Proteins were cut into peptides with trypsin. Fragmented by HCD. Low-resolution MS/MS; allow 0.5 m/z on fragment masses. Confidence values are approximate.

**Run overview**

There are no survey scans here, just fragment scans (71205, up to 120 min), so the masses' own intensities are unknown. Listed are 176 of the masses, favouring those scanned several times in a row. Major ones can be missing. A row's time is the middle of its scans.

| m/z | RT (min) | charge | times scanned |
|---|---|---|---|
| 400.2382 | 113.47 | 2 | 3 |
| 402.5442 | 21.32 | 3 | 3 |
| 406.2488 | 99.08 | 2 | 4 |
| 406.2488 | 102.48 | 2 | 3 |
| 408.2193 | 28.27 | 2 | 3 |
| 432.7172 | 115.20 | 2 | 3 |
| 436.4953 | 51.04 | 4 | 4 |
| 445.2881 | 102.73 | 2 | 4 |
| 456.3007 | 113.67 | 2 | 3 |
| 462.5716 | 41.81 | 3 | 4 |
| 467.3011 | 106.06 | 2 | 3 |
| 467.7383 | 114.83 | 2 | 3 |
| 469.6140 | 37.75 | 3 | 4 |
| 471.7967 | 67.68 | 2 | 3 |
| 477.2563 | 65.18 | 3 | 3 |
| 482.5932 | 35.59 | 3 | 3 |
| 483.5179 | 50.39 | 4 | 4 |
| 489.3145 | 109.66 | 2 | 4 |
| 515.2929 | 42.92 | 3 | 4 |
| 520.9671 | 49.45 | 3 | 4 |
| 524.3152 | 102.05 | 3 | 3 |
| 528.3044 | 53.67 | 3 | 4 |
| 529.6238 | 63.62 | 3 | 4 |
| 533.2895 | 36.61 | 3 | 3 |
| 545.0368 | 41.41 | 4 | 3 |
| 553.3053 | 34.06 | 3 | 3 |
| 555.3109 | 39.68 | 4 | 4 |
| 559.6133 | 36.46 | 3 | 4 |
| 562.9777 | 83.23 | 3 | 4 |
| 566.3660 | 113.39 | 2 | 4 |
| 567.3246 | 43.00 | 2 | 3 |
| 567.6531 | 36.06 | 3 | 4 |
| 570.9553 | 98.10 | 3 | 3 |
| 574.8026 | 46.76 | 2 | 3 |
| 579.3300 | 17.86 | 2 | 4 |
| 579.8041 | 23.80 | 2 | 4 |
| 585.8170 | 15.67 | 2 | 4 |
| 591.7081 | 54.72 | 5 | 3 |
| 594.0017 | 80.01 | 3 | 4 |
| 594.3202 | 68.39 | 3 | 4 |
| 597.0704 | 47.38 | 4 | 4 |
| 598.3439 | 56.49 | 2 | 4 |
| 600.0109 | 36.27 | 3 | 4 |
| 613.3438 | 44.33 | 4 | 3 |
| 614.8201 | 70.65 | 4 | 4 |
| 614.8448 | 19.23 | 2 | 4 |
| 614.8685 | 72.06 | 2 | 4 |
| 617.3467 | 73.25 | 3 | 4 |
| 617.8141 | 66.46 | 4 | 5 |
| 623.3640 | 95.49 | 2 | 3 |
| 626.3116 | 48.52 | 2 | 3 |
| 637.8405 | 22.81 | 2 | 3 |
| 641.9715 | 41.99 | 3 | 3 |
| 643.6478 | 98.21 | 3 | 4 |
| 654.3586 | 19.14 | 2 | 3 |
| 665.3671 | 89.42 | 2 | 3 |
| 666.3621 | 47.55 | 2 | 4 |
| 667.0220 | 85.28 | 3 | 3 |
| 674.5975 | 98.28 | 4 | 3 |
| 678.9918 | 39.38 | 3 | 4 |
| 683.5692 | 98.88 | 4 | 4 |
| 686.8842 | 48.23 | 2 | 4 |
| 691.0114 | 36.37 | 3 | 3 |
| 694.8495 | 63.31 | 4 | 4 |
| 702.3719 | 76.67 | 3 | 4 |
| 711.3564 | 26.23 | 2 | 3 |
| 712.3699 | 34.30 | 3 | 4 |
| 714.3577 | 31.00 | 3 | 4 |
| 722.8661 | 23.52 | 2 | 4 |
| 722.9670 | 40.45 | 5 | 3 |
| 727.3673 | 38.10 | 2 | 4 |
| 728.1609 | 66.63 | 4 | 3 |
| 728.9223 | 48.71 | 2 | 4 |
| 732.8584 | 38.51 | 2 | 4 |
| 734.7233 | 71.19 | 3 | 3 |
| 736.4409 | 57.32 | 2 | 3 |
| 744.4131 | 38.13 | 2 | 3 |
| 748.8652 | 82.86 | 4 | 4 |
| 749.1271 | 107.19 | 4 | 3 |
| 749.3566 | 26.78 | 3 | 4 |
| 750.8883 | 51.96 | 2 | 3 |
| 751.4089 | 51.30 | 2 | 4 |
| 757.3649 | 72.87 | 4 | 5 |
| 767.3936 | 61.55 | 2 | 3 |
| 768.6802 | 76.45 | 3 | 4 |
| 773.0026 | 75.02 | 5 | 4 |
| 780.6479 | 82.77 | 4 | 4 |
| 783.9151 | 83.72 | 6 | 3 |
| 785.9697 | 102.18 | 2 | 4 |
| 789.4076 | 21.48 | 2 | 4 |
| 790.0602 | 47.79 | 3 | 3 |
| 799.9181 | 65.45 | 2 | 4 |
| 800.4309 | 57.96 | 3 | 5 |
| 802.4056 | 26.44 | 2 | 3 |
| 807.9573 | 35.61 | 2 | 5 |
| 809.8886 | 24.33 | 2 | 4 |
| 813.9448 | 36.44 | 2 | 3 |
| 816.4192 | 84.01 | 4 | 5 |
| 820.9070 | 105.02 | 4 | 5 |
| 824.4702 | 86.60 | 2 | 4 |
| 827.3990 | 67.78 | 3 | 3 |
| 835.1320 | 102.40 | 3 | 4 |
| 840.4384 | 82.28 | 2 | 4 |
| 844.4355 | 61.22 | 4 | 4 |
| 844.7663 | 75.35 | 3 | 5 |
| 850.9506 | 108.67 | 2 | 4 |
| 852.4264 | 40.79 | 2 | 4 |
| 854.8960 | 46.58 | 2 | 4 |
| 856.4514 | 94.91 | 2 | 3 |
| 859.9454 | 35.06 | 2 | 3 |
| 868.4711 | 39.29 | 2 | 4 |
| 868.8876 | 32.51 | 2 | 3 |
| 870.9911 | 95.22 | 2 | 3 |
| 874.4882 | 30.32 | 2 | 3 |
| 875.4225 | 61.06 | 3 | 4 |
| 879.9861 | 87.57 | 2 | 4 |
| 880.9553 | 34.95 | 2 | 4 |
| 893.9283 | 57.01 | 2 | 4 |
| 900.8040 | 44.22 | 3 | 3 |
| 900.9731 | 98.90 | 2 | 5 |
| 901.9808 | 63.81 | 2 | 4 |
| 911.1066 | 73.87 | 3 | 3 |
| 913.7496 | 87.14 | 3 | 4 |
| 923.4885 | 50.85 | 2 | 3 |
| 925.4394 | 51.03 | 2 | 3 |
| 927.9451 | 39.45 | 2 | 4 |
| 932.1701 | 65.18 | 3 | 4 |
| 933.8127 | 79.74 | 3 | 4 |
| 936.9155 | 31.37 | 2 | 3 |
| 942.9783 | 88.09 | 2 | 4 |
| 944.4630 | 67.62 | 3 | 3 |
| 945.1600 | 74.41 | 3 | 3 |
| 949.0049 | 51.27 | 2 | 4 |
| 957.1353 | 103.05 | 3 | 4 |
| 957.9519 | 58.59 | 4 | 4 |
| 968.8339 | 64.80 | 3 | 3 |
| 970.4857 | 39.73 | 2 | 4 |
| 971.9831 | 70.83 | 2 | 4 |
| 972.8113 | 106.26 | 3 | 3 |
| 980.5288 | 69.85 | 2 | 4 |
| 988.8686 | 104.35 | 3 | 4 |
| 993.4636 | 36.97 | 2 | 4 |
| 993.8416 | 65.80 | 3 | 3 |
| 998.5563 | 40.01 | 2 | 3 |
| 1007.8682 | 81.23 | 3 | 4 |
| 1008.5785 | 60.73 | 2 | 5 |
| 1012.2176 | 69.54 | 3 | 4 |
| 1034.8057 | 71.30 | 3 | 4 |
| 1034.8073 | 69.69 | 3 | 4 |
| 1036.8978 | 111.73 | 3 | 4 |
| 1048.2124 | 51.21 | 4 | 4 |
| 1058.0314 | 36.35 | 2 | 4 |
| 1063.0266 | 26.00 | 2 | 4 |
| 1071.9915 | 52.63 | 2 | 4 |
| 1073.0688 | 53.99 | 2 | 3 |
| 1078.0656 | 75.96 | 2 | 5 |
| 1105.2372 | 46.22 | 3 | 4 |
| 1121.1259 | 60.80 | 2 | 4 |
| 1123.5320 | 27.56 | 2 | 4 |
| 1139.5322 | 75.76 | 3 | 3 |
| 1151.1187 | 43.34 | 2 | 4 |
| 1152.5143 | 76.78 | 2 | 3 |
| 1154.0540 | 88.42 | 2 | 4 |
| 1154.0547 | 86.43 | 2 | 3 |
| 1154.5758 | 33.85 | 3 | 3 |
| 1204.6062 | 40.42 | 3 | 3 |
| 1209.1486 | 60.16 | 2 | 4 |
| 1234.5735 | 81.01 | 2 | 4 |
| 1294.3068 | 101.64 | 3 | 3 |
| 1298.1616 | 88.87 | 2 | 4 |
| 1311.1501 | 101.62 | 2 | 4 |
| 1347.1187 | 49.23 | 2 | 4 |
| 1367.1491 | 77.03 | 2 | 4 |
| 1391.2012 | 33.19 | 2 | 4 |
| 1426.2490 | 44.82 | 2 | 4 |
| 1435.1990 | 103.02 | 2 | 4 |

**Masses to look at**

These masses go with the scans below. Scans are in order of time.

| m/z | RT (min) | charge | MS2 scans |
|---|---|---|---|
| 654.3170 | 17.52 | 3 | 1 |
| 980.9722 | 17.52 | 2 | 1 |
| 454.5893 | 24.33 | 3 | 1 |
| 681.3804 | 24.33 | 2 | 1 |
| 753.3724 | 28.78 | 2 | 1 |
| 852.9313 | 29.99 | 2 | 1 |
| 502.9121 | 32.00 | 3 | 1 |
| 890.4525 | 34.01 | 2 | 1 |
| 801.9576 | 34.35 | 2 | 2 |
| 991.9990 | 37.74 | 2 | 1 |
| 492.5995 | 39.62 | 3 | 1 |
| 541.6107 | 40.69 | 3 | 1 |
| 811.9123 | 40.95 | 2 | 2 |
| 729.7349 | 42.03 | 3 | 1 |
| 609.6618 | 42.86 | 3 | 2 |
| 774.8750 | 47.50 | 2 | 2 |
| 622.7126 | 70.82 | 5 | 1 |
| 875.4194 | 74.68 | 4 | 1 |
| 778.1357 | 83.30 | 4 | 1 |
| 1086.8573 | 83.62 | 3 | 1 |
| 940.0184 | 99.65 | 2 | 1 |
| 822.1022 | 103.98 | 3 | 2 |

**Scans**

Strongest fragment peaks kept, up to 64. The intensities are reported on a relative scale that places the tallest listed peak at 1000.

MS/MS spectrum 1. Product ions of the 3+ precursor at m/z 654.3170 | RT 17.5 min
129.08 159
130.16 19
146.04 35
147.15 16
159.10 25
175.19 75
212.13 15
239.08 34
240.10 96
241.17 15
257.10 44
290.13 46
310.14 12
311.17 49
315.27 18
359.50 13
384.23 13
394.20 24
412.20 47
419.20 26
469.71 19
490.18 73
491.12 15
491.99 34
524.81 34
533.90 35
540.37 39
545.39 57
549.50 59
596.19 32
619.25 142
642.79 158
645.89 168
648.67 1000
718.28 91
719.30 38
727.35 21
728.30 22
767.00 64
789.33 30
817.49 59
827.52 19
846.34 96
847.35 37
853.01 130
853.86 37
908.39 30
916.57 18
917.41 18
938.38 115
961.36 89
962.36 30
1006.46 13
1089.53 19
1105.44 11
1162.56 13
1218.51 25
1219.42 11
Interpreted peaks:
  175.19 y1
  290.13 y2
  419.20 y3
  490.18 y4
  619.25 y5
  718.28 y6
  789.33 y7
  846.34 y8
  961.36 y9
  1089.53 y10
  1218.51 y11
  767.00 y13 2+
  817.49 y14 2+
  853.01 y15 2+
  257.10 b2
  129.08 b2 2+
  239.08 b2-H2O
  240.10 b2-NH3
  311.17 b3-NH3
  412.20 b4-NH3
  727.35 b13-H2O 2+
  648.67 prec-H2O 3+
  159.10 immonium W
  491.12 y4 isotope
  719.30 y6 isotope
  847.35 y8 isotope
  962.36 y9 isotope
  1219.42 y11 isotope
Rank 1: QQATWKEKDGAVEAEDR (99%)

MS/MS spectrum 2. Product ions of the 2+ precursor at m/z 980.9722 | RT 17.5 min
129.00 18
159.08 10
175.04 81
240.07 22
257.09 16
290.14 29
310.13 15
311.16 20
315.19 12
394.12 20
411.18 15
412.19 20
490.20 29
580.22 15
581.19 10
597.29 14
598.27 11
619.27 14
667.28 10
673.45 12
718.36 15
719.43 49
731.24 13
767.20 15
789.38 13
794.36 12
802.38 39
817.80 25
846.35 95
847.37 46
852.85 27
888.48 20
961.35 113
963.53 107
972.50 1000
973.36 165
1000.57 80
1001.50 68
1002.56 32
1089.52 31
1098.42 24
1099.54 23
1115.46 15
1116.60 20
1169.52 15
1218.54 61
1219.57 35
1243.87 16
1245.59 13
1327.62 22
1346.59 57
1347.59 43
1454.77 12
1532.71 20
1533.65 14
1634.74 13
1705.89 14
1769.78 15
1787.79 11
The same neutral mass as scan 1, in a different charge state and at about the same time. Recurring here: scan 1's y4, y5, y7, y8, y9, y10, y11 and y15 2+.
Interpreted peaks:
  175.04 y1
  290.14 y2
  490.20 y4
  619.27 y5
  789.38 y7
  846.35 y8
  961.35 y9
  1089.52 y10
  1218.54 y11
  1346.59 y12
  852.85 y15 2+
  257.09 b2
  1000.57 b8
  240.07 b2-NH3
  310.13 b3-H2O
  411.18 b4-H2O
  412.19 b4-NH3
  597.29 b5-H2O
  1098.42 b9-NH3
  159.08 immonium W
  847.37 y8 isotope
  1219.57 y11 isotope
  1347.59 y12 isotope
Rank 1: QQATWKEKDGAVEAEDR (99%)

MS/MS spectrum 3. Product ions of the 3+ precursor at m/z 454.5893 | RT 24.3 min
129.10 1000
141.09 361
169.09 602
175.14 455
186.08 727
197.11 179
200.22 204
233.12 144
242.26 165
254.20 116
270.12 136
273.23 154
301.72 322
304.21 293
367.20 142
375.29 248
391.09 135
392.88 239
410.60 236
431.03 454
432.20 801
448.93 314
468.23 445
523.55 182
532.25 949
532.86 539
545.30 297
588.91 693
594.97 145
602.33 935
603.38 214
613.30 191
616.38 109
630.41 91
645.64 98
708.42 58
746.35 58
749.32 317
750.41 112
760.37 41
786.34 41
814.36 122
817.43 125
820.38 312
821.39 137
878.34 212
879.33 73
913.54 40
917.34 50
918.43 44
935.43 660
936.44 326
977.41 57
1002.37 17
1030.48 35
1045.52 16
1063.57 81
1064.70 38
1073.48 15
Interpreted peaks:
  175.14 y1
  304.21 y2
  432.20 y3
  545.30 y4
  273.23 y4 2+
  602.33 y5
  301.72 y5 2+
  749.32 y6
  375.29 y6 2+
  820.38 y7
  410.60 y7 2+
  935.43 y8
  468.23 y8 2+
  1063.57 y9
  532.25 y9 2+
  588.91 y10 2+
  392.88 y10 3+
  645.64 y11 2+
  431.03 y11 3+
  186.08 b2
  613.30 b6
  760.37 b7
  817.43 b8
  1045.52 y9-H2O
  913.54 b9-NH3
  448.93 prec-H2O 3+
  603.38 y5 isotope
  750.41 y6 isotope
  821.39 y7 isotope
  936.44 y8 isotope
  1064.70 y9 isotope
Rank 1: ANLKDAFGIKER (99%)

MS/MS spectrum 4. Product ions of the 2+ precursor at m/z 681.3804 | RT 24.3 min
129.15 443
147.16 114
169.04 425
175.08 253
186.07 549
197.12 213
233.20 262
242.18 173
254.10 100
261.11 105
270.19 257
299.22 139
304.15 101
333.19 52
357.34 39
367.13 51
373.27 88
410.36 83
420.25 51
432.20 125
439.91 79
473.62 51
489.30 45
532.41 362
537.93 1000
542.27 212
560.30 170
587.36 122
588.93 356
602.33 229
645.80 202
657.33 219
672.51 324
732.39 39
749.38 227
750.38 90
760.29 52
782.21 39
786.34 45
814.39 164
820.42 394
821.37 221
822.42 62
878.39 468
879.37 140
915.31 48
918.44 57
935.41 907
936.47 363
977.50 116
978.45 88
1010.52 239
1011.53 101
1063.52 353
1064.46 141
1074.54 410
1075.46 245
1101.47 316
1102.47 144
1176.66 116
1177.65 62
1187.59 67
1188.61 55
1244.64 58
The same neutral mass as scan 3, in a different charge state and at about the same time. Recurring here: scan 3's y5, y6, y7, y8, y9, y9 2+, y10 2+ and y11 2+.
Interpreted peaks:
  175.08 y1
  304.15 y2
  432.20 y3
  602.33 y5
  749.38 y6
  820.42 y7
  935.41 y8
  1063.52 y9
  532.41 y9 2+
  1176.66 y10
  588.93 y10 2+
  645.80 y11 2+
  186.07 b2
  299.22 b3
  542.27 b5
  760.29 b7
  1187.59 b11
  918.44 y8-NH3
  169.04 b2-NH3
  672.51 prec-H2O 2+
  750.38 y6 isotope
  821.37 y7 isotope
  936.47 y8 isotope
  1064.46 y9 isotope
  1177.65 y10 isotope
  1188.61 b11 isotope
Rank 1: ANLKDAFGIKER (99%)

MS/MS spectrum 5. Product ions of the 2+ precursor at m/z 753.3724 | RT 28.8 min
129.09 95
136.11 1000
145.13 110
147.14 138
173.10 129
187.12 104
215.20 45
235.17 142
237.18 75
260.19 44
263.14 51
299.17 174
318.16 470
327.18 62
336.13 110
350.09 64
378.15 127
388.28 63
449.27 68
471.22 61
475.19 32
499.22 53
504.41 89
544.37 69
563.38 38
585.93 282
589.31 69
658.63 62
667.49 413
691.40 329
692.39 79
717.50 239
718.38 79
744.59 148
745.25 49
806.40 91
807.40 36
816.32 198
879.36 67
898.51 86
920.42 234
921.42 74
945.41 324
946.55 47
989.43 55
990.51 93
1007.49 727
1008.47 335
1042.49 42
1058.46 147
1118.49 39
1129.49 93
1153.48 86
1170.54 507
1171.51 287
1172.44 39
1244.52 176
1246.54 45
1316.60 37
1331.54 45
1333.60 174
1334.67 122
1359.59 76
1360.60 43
Interpreted peaks:
  147.14 y1
  260.19 y2
  388.28 y4
  544.37 y5
  691.40 y6
  806.40 y7
  920.42 y8
  1007.49 y9
  504.41 y9 2+
  1170.54 y10
  585.93 y10 2+
  1333.60 y11
  667.49 y11 2+
  173.10 b2
  336.13 b3
  499.22 b4
  1118.49 b9
  1246.54 b11
  1359.59 b12
  129.09 y1-H2O
  299.17 y3-H2O
  989.43 y9-H2O
  990.51 y9-NH3
  1153.48 y10-NH3
  1316.60 y11-NH3
  318.16 b3-H2O
  945.41 b8-NH3
  145.13 a2
  471.22 a4
  1331.54 a12
  744.59 prec-H2O 2+
  136.11 immonium Y
  692.39 y6 isotope
  807.40 y7 isotope
  921.42 y8 isotope
  946.55 b8-NH3 isotope
  1008.47 y9 isotope
  1334.67 y11 isotope
  1360.60 b12 isotope
Rank 1: ATYYSNDFRAGLK (99%)

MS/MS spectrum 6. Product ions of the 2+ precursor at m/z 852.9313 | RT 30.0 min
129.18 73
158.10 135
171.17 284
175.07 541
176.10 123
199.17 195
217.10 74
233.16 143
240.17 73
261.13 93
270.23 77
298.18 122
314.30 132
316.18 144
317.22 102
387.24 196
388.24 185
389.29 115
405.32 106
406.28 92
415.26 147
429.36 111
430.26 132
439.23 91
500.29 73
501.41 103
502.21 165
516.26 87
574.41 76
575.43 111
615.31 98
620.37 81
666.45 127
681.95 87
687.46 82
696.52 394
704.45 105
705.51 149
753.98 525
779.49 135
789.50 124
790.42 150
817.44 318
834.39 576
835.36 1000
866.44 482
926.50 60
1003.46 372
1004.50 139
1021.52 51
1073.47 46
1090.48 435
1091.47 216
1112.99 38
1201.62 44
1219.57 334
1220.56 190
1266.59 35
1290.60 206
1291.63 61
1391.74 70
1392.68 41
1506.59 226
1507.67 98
Interpreted peaks:
  175.07 y1
  439.23 y3
  666.45 y5
  779.49 y6
  866.44 y7
  1003.46 y8
  502.21 y8 2+
  1090.48 y9
  1219.57 y10
  1290.60 y11
  1391.74 y12
  696.52 y12 2+
  1506.59 y13
  753.98 y13 2+
  199.17 b2
  314.30 b3
  415.26 b4
  615.31 b6
  926.50 b9
  1266.59 b12
  158.10 y1-NH3
  1073.47 y9-NH3
  1201.62 y10-H2O
  687.46 y12-H2O 2+
  1021.52 b10-H2O
  171.17 a2
  387.24 a4
  1004.50 y8 isotope
  1091.47 y9 isotope
  1220.56 y10 isotope
  1291.63 y11 isotope
  1392.68 y12 isotope
  1507.67 y13 isotope
Rank 1: VVDTAESHSLNLTYR (99%)

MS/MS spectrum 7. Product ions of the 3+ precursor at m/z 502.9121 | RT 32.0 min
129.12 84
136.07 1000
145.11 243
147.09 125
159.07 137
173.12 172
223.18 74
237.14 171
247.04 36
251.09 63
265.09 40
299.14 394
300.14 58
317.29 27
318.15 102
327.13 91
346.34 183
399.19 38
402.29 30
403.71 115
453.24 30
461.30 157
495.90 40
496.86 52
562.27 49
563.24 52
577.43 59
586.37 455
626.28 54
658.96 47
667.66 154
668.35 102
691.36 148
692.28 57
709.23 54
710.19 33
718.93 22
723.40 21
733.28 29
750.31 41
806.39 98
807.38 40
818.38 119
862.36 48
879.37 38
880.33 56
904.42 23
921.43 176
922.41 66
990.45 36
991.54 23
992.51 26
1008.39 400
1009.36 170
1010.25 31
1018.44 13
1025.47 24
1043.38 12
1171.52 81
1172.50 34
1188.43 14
Relative to scan 5, the neutral mass is about 0.98 Da heavier. Shared peaks include scan 5's b2, y1, y6, y7, y10 2+ and y11 2+.
Interpreted peaks:
  147.09 y1
  317.29 y3
  159.07 y3 2+
  691.36 y6
  346.34 y6 2+
  806.39 y7
  403.71 y7 2+
  921.43 y8
  461.30 y8 2+
  1008.39 y9
  1171.52 y10
  586.37 y10 2+
  667.66 y11 2+
  173.12 b2
  129.12 y1-H2O
  299.14 y3-H2O
  904.42 y8-NH3
  990.45 y9-H2O
  318.15 b3-H2O
  145.11 a2
  136.07 immonium Y
  692.28 y6 isotope
  807.38 y7 isotope
  922.41 y8 isotope
  991.54 y9-H2O isotope
  1009.36 y9 isotope
Rank 1: ATYYSN[Deamidated]DFRAGLK (98%)

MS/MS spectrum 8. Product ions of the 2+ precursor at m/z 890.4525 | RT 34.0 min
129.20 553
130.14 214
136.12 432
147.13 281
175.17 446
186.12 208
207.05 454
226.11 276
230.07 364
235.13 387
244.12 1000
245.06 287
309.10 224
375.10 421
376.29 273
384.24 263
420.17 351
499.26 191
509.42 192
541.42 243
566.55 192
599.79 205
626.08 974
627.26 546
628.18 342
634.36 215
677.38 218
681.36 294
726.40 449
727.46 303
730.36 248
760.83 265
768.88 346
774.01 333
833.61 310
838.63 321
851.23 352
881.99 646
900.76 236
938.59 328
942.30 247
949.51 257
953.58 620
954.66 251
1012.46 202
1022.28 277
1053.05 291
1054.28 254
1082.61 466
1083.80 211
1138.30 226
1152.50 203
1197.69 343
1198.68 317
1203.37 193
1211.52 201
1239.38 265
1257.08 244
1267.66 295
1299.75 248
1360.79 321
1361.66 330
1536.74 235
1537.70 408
Interpreted peaks:
  147.13 y1
  244.12 y2
  499.26 y4
  726.40 y6
  953.58 y8
  1082.61 y9
  1197.69 y10
  599.79 y10 2+
  1360.79 y11
  235.13 b2
  420.17 b4
  1536.74 b13
  768.88 b13 2+
  226.11 y2-H2O
  207.05 a2
  681.36 b6-NH3 or y11 2+
  136.12 immonium Y
  954.66 y8 isotope
  1083.80 y9 isotope
  1198.68 y10 isotope
  1361.66 y11 isotope
Rank 1: AYGQYDENLVQRVPK (99%)

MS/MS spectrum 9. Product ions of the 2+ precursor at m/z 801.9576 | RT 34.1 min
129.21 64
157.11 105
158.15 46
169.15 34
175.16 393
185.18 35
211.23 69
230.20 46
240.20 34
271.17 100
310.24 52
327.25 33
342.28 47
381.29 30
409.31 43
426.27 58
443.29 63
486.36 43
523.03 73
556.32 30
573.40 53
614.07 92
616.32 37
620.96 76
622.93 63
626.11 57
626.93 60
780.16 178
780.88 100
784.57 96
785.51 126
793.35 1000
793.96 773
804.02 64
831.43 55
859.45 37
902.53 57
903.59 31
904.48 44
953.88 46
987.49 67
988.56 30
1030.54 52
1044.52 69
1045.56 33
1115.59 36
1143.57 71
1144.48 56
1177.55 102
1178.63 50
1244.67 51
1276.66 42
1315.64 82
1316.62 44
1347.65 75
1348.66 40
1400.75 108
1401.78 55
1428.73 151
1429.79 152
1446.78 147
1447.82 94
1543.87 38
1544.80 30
Interpreted peaks:
  175.16 y1
  616.32 y6
  902.53 y9
  1030.54 y10
  1177.55 y11
  1276.66 y12
  1347.65 y13
  1446.78 y14
  327.25 b3
  426.27 b4
  573.40 b5
  859.45 b8
  987.49 b9
  1044.52 b10
  1143.57 b11
  1244.67 b12
  1315.64 b13
  1428.73 b14
  157.11 y1-H2O
  271.17 y2-NH3
  1429.79 y14-NH3
  310.24 b3-NH3
  409.31 b4-NH3
  556.32 b5-NH3
  1115.59 a11
  1400.75 a14
  903.59 y9 isotope
  988.56 b9 isotope
  1045.56 b10 isotope
  1144.48 b11 isotope
  1178.63 y11 isotope
  1316.62 b13 isotope
  1348.66 y13 isotope
  1447.82 y14 isotope
Rank 1: RVAVFQASQGVTALR (99%)

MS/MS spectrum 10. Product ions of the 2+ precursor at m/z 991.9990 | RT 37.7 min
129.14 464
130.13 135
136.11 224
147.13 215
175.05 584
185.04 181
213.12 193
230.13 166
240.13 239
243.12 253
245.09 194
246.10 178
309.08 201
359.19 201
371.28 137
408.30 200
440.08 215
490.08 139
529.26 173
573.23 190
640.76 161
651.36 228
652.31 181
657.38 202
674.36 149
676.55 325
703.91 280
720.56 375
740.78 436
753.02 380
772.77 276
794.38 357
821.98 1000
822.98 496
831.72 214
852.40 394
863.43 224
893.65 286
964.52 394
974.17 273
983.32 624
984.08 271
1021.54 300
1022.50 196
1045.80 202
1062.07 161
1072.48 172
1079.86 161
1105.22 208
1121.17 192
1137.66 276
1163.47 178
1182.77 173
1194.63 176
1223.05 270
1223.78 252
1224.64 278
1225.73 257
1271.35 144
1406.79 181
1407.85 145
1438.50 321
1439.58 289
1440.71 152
Interpreted peaks:
  175.05 y1
  246.10 y2
  359.19 y3
  529.26 y5
  657.38 y6
  794.38 y7
  964.52 y9
  1021.54 y10
  676.55 y13 2+
  740.78 y14 2+
  1072.48 b10-H2O
  983.32 prec-H2O 2+
  136.11 immonium Y
  1022.50 y10 isotope
Rank 1: [Gln->pyro-Glu]-QYLDEKSDGAVHQGIIAR (99%)

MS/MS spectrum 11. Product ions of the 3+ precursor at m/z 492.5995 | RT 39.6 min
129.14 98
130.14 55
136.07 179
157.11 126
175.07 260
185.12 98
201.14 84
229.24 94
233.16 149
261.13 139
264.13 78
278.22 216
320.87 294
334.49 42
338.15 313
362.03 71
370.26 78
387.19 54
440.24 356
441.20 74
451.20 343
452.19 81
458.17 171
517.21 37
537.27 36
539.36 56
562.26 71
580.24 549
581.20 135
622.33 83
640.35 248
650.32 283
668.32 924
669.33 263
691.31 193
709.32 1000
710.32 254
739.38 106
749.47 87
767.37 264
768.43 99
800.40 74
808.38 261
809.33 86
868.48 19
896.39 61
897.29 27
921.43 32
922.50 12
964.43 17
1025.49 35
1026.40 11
Interpreted peaks:
  175.07 y1
  338.15 y2
  451.20 y3
  580.24 y4
  709.32 y5
  808.38 y6
  921.43 y7
  387.19 b3
  458.17 b4
  278.22 b5 2+
  668.32 b6
  334.49 b6 2+
  767.37 b7
  896.39 b8
  1025.49 b9
  157.11 y1-H2O
  562.26 y4-H2O
  691.31 y5-H2O
  370.26 b3-NH3
  537.27 b5-H2O
  650.32 b6-H2O
  136.07 immonium Y
  452.19 y3 isotope
  581.20 y4 isotope
  669.33 b6 isotope
  710.32 y5 isotope
  768.43 b7 isotope
  809.33 y6 isotope
  897.29 b8 isotope
  922.50 y7 isotope
  1026.40 b9 isotope
Rank 1: ETRAPLVEELYR (99%)

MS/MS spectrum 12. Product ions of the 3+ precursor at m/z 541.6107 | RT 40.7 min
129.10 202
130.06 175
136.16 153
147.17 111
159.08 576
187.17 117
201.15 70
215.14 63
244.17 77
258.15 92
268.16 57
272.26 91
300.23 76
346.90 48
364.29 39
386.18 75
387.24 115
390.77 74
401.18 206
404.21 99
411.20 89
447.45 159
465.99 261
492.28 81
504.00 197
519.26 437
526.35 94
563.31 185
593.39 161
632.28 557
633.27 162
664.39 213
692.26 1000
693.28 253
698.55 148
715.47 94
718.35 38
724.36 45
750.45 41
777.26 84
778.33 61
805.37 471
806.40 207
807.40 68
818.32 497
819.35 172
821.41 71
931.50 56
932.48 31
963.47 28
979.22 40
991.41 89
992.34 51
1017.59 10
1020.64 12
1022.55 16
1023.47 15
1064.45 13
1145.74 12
Interpreted peaks:
  147.17 y1
  404.21 y3
  519.26 y4
  632.28 y5
  818.32 y6
  931.50 y7
  258.15 b2
  492.28 b4
  563.31 b5
  692.26 b6
  346.90 b6 2+
  805.37 b7
  991.41 b8
  129.10 y1-H2O
  386.18 y3-H2O
  387.24 y3-NH3
  401.18 y6-NH3 2+ or y6-H2O 2+
  136.16 immonium Y
  159.08 immonium W
  633.27 y5 isotope
  693.28 b6 isotope
  806.40 b7 isotope
  819.35 y6 isotope
  932.48 y7 isotope
  992.34 b8 isotope
Rank 1: TRAYAEIWLDQEK (99%)

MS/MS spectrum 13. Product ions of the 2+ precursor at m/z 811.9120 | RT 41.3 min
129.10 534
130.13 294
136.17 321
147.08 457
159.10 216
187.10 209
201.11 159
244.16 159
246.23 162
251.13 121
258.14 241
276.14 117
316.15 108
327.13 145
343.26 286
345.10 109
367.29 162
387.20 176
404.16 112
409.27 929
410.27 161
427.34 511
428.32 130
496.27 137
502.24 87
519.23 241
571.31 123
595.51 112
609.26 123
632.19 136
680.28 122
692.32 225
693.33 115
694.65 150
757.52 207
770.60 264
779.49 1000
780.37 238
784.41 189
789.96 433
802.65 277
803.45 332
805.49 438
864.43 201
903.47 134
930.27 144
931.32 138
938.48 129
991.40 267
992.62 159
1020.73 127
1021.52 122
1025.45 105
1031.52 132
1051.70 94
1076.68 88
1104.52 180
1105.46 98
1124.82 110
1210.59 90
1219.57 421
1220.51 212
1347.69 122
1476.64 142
The same neutral mass as scan 12, in a different charge state. Shared peaks include that scan's b2, b6, b7, b8, y1, y3, y4 and y5.
Interpreted peaks:
  147.08 y1
  276.14 y2
  404.16 y3
  519.23 y4
  632.19 y5
  258.14 b2
  692.32 b6
  805.49 b7
  991.40 b8
  496.27 b8 2+
  1104.52 b9
  1219.57 b10
  1347.69 b11
  1476.64 b12
  129.10 y1-H2O
  387.20 y3-NH3
  502.24 y4-NH3
  136.17 immonium Y
  159.10 immonium W
  693.33 b6 isotope
  1105.46 b9 isotope
  1220.51 b10 isotope
Rank 1: TRAYAEIWLDQEK (99%)

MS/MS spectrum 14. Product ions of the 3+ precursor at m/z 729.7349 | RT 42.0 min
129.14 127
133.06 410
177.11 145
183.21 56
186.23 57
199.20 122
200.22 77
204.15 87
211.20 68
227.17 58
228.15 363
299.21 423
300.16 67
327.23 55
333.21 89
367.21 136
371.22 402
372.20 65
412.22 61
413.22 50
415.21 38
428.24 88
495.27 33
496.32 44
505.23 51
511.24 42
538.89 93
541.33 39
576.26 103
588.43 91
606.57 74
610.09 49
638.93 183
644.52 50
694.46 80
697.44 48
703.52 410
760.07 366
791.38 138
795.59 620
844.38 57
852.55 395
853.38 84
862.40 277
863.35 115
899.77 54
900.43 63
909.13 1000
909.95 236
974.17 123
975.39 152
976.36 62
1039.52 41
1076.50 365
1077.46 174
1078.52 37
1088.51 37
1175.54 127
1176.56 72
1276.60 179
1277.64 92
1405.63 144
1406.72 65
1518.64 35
Interpreted peaks:
  204.15 y2
  333.21 y3
  505.23 y5
  576.26 y6
  791.38 y8
  862.40 y9
  975.39 y10
  1076.50 y11
  538.89 y11 2+
  1175.54 y12
  588.43 y12 2+
  1276.60 y13
  638.93 y13 2+
  1405.63 y14
  703.52 y14 2+
  1518.64 y15
  760.07 y15 2+
  795.59 y16 2+
  852.55 y17 2+
  909.13 y18 2+
  371.22 b3
  129.14 y1-H2O
  844.38 y9-H2O
  694.46 y14-H2O 2+
  177.11 b3-H2O 2+
  372.20 b3 isotope
  863.35 y9 isotope
  976.36 y10 isotope
  1077.46 y11 isotope
  1176.56 y12 isotope
  1277.64 y13 isotope
  1406.72 y14 isotope
Rank 1: AEK[Trimethyl]INALETVTIASKAGDEGK (85%)

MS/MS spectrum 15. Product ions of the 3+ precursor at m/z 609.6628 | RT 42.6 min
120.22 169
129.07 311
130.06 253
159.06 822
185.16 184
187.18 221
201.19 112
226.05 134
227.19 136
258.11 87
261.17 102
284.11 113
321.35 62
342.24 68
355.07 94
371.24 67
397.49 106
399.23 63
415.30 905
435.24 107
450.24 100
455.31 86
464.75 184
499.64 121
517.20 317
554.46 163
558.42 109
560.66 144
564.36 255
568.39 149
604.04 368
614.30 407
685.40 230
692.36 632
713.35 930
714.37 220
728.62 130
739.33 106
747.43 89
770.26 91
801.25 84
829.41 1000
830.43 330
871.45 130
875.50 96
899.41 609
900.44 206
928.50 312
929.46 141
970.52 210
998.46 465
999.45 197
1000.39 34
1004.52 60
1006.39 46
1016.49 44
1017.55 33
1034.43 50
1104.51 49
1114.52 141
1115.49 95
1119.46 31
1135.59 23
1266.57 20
Interpreted peaks:
  435.24 y3
  564.36 y4
  692.36 y5
  829.41 y6
  415.30 y6 2+
  928.50 y7
  464.75 y7 2+
  1114.52 y8
  614.30 b6
  713.35 b7
  899.41 b8
  450.24 b8 2+
  998.46 b9
  499.64 b9 2+
  1135.59 b10
  568.39 b10 2+
  517.20 b13 3+
  261.17 y2-H2O
  1266.57 y10-H2O
  226.05 b2-H2O
  159.06 immonium W
  714.37 b7 isotope
  830.43 y6 isotope
  900.44 b8 isotope
  929.46 y7 isotope
  999.45 b9 isotope
  1115.49 y8 isotope
Rank 1: SRVEAAVWVHQERIF (99%)

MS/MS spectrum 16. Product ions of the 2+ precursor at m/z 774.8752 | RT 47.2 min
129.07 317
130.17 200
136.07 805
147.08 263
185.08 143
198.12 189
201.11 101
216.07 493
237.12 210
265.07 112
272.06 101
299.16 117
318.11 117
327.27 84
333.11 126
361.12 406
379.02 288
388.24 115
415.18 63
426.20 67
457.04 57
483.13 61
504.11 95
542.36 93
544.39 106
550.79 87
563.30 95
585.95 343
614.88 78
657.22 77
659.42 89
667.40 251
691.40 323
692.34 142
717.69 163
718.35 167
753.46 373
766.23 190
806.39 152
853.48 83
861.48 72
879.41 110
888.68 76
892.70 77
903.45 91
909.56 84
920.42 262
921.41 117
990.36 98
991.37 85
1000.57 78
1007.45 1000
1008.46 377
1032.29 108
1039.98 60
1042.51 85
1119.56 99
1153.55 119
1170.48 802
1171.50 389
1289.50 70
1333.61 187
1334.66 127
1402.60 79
Compared with scan 5, the neutral mass is about 43.01 Da heavier. Shared peaks include scan 5's y6, y7, y8, y9, y10, y10 2+, y11 and y11 2+. Moved by the same mass: that scan's b2 to 216.07, b3 to 379.02, b11 to 1289.50, b12 to 1402.60.
Interpreted peaks:
  147.08 y1
  388.24 y4
  544.39 y5
  691.40 y6
  806.39 y7
  920.42 y8
  1007.45 y9
  1170.48 y10
  585.95 y10 2+
  1333.61 y11
  667.40 y11 2+
  216.07 b2
  379.02 b3
  1289.50 b11
  1402.60 b12
  129.07 y1-H2O
  299.16 y3-H2O
  903.45 y8-NH3
  990.36 y9-NH3
  1153.55 y10-NH3
  198.12 b2-H2O
  361.12 b3-H2O
  136.07 immonium Y
  692.34 y6 isotope
  921.41 y8 isotope
  1008.46 y9 isotope
  1171.50 y10 isotope
  1334.66 y11 isotope
Rank 1: [Carbamyl]-ATYYSNDFRAGLK (80%)

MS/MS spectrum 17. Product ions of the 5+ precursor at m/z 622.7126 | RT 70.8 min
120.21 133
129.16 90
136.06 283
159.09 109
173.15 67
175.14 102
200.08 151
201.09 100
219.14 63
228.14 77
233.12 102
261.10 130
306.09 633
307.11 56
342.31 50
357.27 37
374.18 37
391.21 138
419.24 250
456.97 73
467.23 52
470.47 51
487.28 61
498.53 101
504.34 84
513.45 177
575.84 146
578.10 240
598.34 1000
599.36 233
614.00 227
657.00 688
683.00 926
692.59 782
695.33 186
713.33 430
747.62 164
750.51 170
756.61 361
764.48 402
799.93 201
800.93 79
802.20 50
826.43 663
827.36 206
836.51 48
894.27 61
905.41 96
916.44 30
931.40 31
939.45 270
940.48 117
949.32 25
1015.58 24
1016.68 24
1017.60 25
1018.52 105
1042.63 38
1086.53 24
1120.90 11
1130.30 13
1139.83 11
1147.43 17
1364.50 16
Interpreted peaks: no assignments
Rank 1: no peptide assigned

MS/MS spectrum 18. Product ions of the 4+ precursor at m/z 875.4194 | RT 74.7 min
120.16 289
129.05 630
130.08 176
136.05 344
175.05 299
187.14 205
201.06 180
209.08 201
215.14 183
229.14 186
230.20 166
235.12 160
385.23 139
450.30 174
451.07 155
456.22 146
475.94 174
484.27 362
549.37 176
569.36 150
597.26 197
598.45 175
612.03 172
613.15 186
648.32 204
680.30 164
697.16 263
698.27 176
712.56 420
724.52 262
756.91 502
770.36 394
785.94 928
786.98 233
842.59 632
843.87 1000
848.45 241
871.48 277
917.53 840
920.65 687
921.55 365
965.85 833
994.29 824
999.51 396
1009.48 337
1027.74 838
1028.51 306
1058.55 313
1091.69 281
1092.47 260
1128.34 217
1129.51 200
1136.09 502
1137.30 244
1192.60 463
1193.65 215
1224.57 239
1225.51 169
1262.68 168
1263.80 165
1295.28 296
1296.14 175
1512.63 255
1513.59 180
Interpreted peaks:
  175.05 y1
  450.30 y3
  549.37 y4
  848.45 y7
  1224.57 y11
  613.15 y11 2+
  648.32 y12 2+
  770.36 y14 2+
  843.87 y15 2+
  917.53 y16 2+
  612.03 y16 3+
  1027.74 y18 2+
  1192.60 y21 2+
  215.14 b2
  569.36 b5
  456.22 b8 2+
  680.30 b6-NH3
  187.14 a2
  120.16 immonium F
  136.05 immonium Y
  1225.51 y11 isotope
Rank 1: LTKPEQLTGFNSEGYFFDEASSSN[Deamidated]GELVFKR (90%)

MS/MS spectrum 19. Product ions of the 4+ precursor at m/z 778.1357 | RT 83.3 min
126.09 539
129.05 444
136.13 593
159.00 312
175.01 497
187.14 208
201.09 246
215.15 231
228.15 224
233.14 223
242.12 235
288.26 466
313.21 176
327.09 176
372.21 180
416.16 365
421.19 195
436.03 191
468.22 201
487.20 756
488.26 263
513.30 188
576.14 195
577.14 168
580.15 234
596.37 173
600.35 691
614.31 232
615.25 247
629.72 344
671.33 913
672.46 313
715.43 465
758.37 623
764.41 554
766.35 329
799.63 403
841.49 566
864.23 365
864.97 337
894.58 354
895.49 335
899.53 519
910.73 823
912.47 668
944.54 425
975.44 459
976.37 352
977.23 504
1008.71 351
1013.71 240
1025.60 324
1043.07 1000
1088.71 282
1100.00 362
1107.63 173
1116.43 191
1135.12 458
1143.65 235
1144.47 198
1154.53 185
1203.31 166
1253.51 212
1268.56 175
Interpreted peaks:
  175.01 y1
  288.26 y2
  416.16 y3
  487.20 y4
  600.35 y5
  671.33 y6
  841.49 y7
  912.47 y8
  1025.60 y9
  513.30 y9 2+
  1154.53 y10
  1013.71 y28 3+
  201.09 b2
  580.15 b5
  764.41 b14 2+
  799.63 b15 2+
  864.23 b16 2+
  899.53 b17 2+
  1043.07 b20 2+
  421.19 b8 2+ or y7 2+
  576.14 b11 2+ or b16 3+
  1135.12 y21 2+ or b22 2+
  136.13 immonium Y
  488.26 y4 isotope
  672.46 y6 isotope
Rank 1: AEEHISSSHGDVDYAQASAELAK[Acetyl]AIAQLR (90%)

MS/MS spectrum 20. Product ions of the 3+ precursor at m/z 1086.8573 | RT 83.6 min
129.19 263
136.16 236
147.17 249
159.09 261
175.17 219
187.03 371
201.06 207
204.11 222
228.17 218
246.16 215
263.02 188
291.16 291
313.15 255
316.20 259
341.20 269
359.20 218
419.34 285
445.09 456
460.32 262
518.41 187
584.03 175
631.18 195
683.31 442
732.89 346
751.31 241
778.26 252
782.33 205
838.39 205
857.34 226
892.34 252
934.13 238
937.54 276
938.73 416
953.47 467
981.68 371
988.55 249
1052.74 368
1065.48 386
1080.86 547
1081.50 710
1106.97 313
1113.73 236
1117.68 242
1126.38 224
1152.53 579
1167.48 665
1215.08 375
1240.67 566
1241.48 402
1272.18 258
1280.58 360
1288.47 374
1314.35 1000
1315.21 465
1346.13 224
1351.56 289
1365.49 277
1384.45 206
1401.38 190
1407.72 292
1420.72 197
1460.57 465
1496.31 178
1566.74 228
Interpreted peaks:
  147.17 y1
  204.11 y2
  291.16 y3
  419.34 y4
  518.41 y5
  937.54 y17 2+
  1052.74 y19 2+
  1167.48 y21 2+
  1240.67 y22 2+
  938.73 y24 3+
  981.68 y25 3+
  187.03 b2
  445.09 b4
  778.26 b6
  1384.45 b11
  732.89 b18 3+
  129.19 y1-H2O
  631.18 b5 or y6
  1314.35 y23 2+ or b22 2+
  1080.86 prec-H2O 3+
  159.09 immonium W
Rank 1: DAEEWFFTKTEELNREVATNSELVQSGK via the M+1 peak (50%) / DAEEWFFTKTEELNREVATN[Deamidated]SELVQSGK (15%) / DAEEWFFTKTEELN[Deamidated]REVATNSELVQSGK (15%)

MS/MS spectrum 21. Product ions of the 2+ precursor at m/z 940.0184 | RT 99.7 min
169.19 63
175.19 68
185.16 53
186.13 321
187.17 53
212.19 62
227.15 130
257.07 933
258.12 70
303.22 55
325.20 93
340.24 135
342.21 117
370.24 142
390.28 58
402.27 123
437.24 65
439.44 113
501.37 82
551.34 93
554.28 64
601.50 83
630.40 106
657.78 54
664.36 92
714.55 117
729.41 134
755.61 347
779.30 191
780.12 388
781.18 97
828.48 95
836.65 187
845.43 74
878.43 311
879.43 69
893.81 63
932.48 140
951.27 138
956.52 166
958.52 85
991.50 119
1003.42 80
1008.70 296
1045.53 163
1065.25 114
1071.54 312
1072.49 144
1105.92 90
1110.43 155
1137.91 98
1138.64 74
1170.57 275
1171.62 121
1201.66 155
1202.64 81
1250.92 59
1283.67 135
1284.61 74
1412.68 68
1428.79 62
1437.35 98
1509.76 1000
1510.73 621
Interpreted peaks:
  175.19 y1
  303.22 y2
  402.27 y3
  501.37 y4
  630.40 y5
  729.41 y6
  828.48 y7
  956.52 y8
  1071.54 y9
  1170.57 y10
  1283.67 y11
  1412.68 y12
  1509.76 y13
  755.61 y13 2+
  186.13 b2
  257.07 b3
  370.24 b4
  169.19 b2-NH3
  342.21 a4
  1072.49 y9 isotope
  1171.62 y10 isotope
  1284.61 y11 isotope
  1510.73 y13 isotope
Rank 1: GQALPELVDQVVEVVQR (99%)

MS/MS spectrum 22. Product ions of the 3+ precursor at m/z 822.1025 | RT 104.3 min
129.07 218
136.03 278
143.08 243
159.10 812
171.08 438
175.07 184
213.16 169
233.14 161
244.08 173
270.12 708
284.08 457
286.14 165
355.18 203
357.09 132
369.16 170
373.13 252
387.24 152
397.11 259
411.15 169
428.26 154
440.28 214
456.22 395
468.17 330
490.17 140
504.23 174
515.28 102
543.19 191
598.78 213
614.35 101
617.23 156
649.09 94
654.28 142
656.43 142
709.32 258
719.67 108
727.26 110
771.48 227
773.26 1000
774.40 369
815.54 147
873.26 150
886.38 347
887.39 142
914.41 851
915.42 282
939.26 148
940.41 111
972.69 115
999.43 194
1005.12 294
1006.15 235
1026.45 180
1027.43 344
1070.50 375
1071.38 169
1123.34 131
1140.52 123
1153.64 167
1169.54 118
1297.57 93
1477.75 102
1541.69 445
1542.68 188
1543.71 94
Interpreted peaks:
  284.08 y2
  773.26 y6
  387.24 y6 2+
  886.38 y7
  999.43 y8
  1070.50 y9
  1169.54 y10
  1297.57 y11
  1541.69 y13
  771.48 y13 2+
  1005.12 y18 2+
  171.08 b2
  270.12 b3
  456.22 b4
  129.07 y1-H2O
  397.11 y3-H2O
  143.08 a2
  428.26 a4
  159.10 immonium W
  774.40 y6 isotope
  887.39 y7 isotope
  1071.38 y9 isotope
  1542.68 y13 isotope
Rank 1: GIVWPDAIAPFQVAILPM[Oxidation]NMHK (60%) / GIVWPDAIAPFQVAILPMNM[Oxidation]HK (35%)
These differ only in where the modification sits.

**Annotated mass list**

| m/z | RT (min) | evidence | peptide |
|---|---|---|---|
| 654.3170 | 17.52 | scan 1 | QQATWKEKDGAVEAEDR |
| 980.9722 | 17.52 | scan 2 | QQATWKEKDGAVEAEDR |
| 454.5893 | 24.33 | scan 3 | ANLKDAFGIKER |
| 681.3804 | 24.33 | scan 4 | ANLKDAFGIKER |
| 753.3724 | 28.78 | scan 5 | ATYYSNDFRAGLK |
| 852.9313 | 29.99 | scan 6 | VVDTAESHSLNLTYR |
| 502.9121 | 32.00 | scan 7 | ATYYSN[Deamidated]DFRAGLK |
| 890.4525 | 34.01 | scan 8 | AYGQYDENLVQRVPK |
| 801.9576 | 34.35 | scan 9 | RVAVFQASQGVTALR |
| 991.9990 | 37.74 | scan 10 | [Gln->pyro-Glu]-QYLDEKSDGAVHQGIIAR |
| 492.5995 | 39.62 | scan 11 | ETRAPLVEELYR |
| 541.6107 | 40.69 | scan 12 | TRAYAEIWLDQEK |
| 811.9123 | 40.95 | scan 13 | TRAYAEIWLDQEK |
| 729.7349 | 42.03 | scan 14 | AEK[Trimethyl]INALETVTIASKAGDEGK |
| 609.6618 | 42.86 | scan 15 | SRVEAAVWVHQERIF |
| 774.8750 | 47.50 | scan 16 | [Carbamyl]-ATYYSNDFRAGLK (uncertain) |
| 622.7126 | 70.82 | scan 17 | no label |
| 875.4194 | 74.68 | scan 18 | LTKPEQLTGFNSEGYFFDEASSSN[Deamidated]GELVFKR |
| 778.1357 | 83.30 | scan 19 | AEEHISSSHGDVDYAQASAELAK[Acetyl]AIAQLR |
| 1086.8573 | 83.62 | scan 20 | DAEEWFFTKTEELNREVATNSELVQSGK via the M+1 peak (uncertain) |
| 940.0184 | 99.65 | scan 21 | GQALPELVDQVVEVVQR |
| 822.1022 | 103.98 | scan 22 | GIVWPDAIAPFQVAILPM[Oxidation]NMHK (site uncertain) |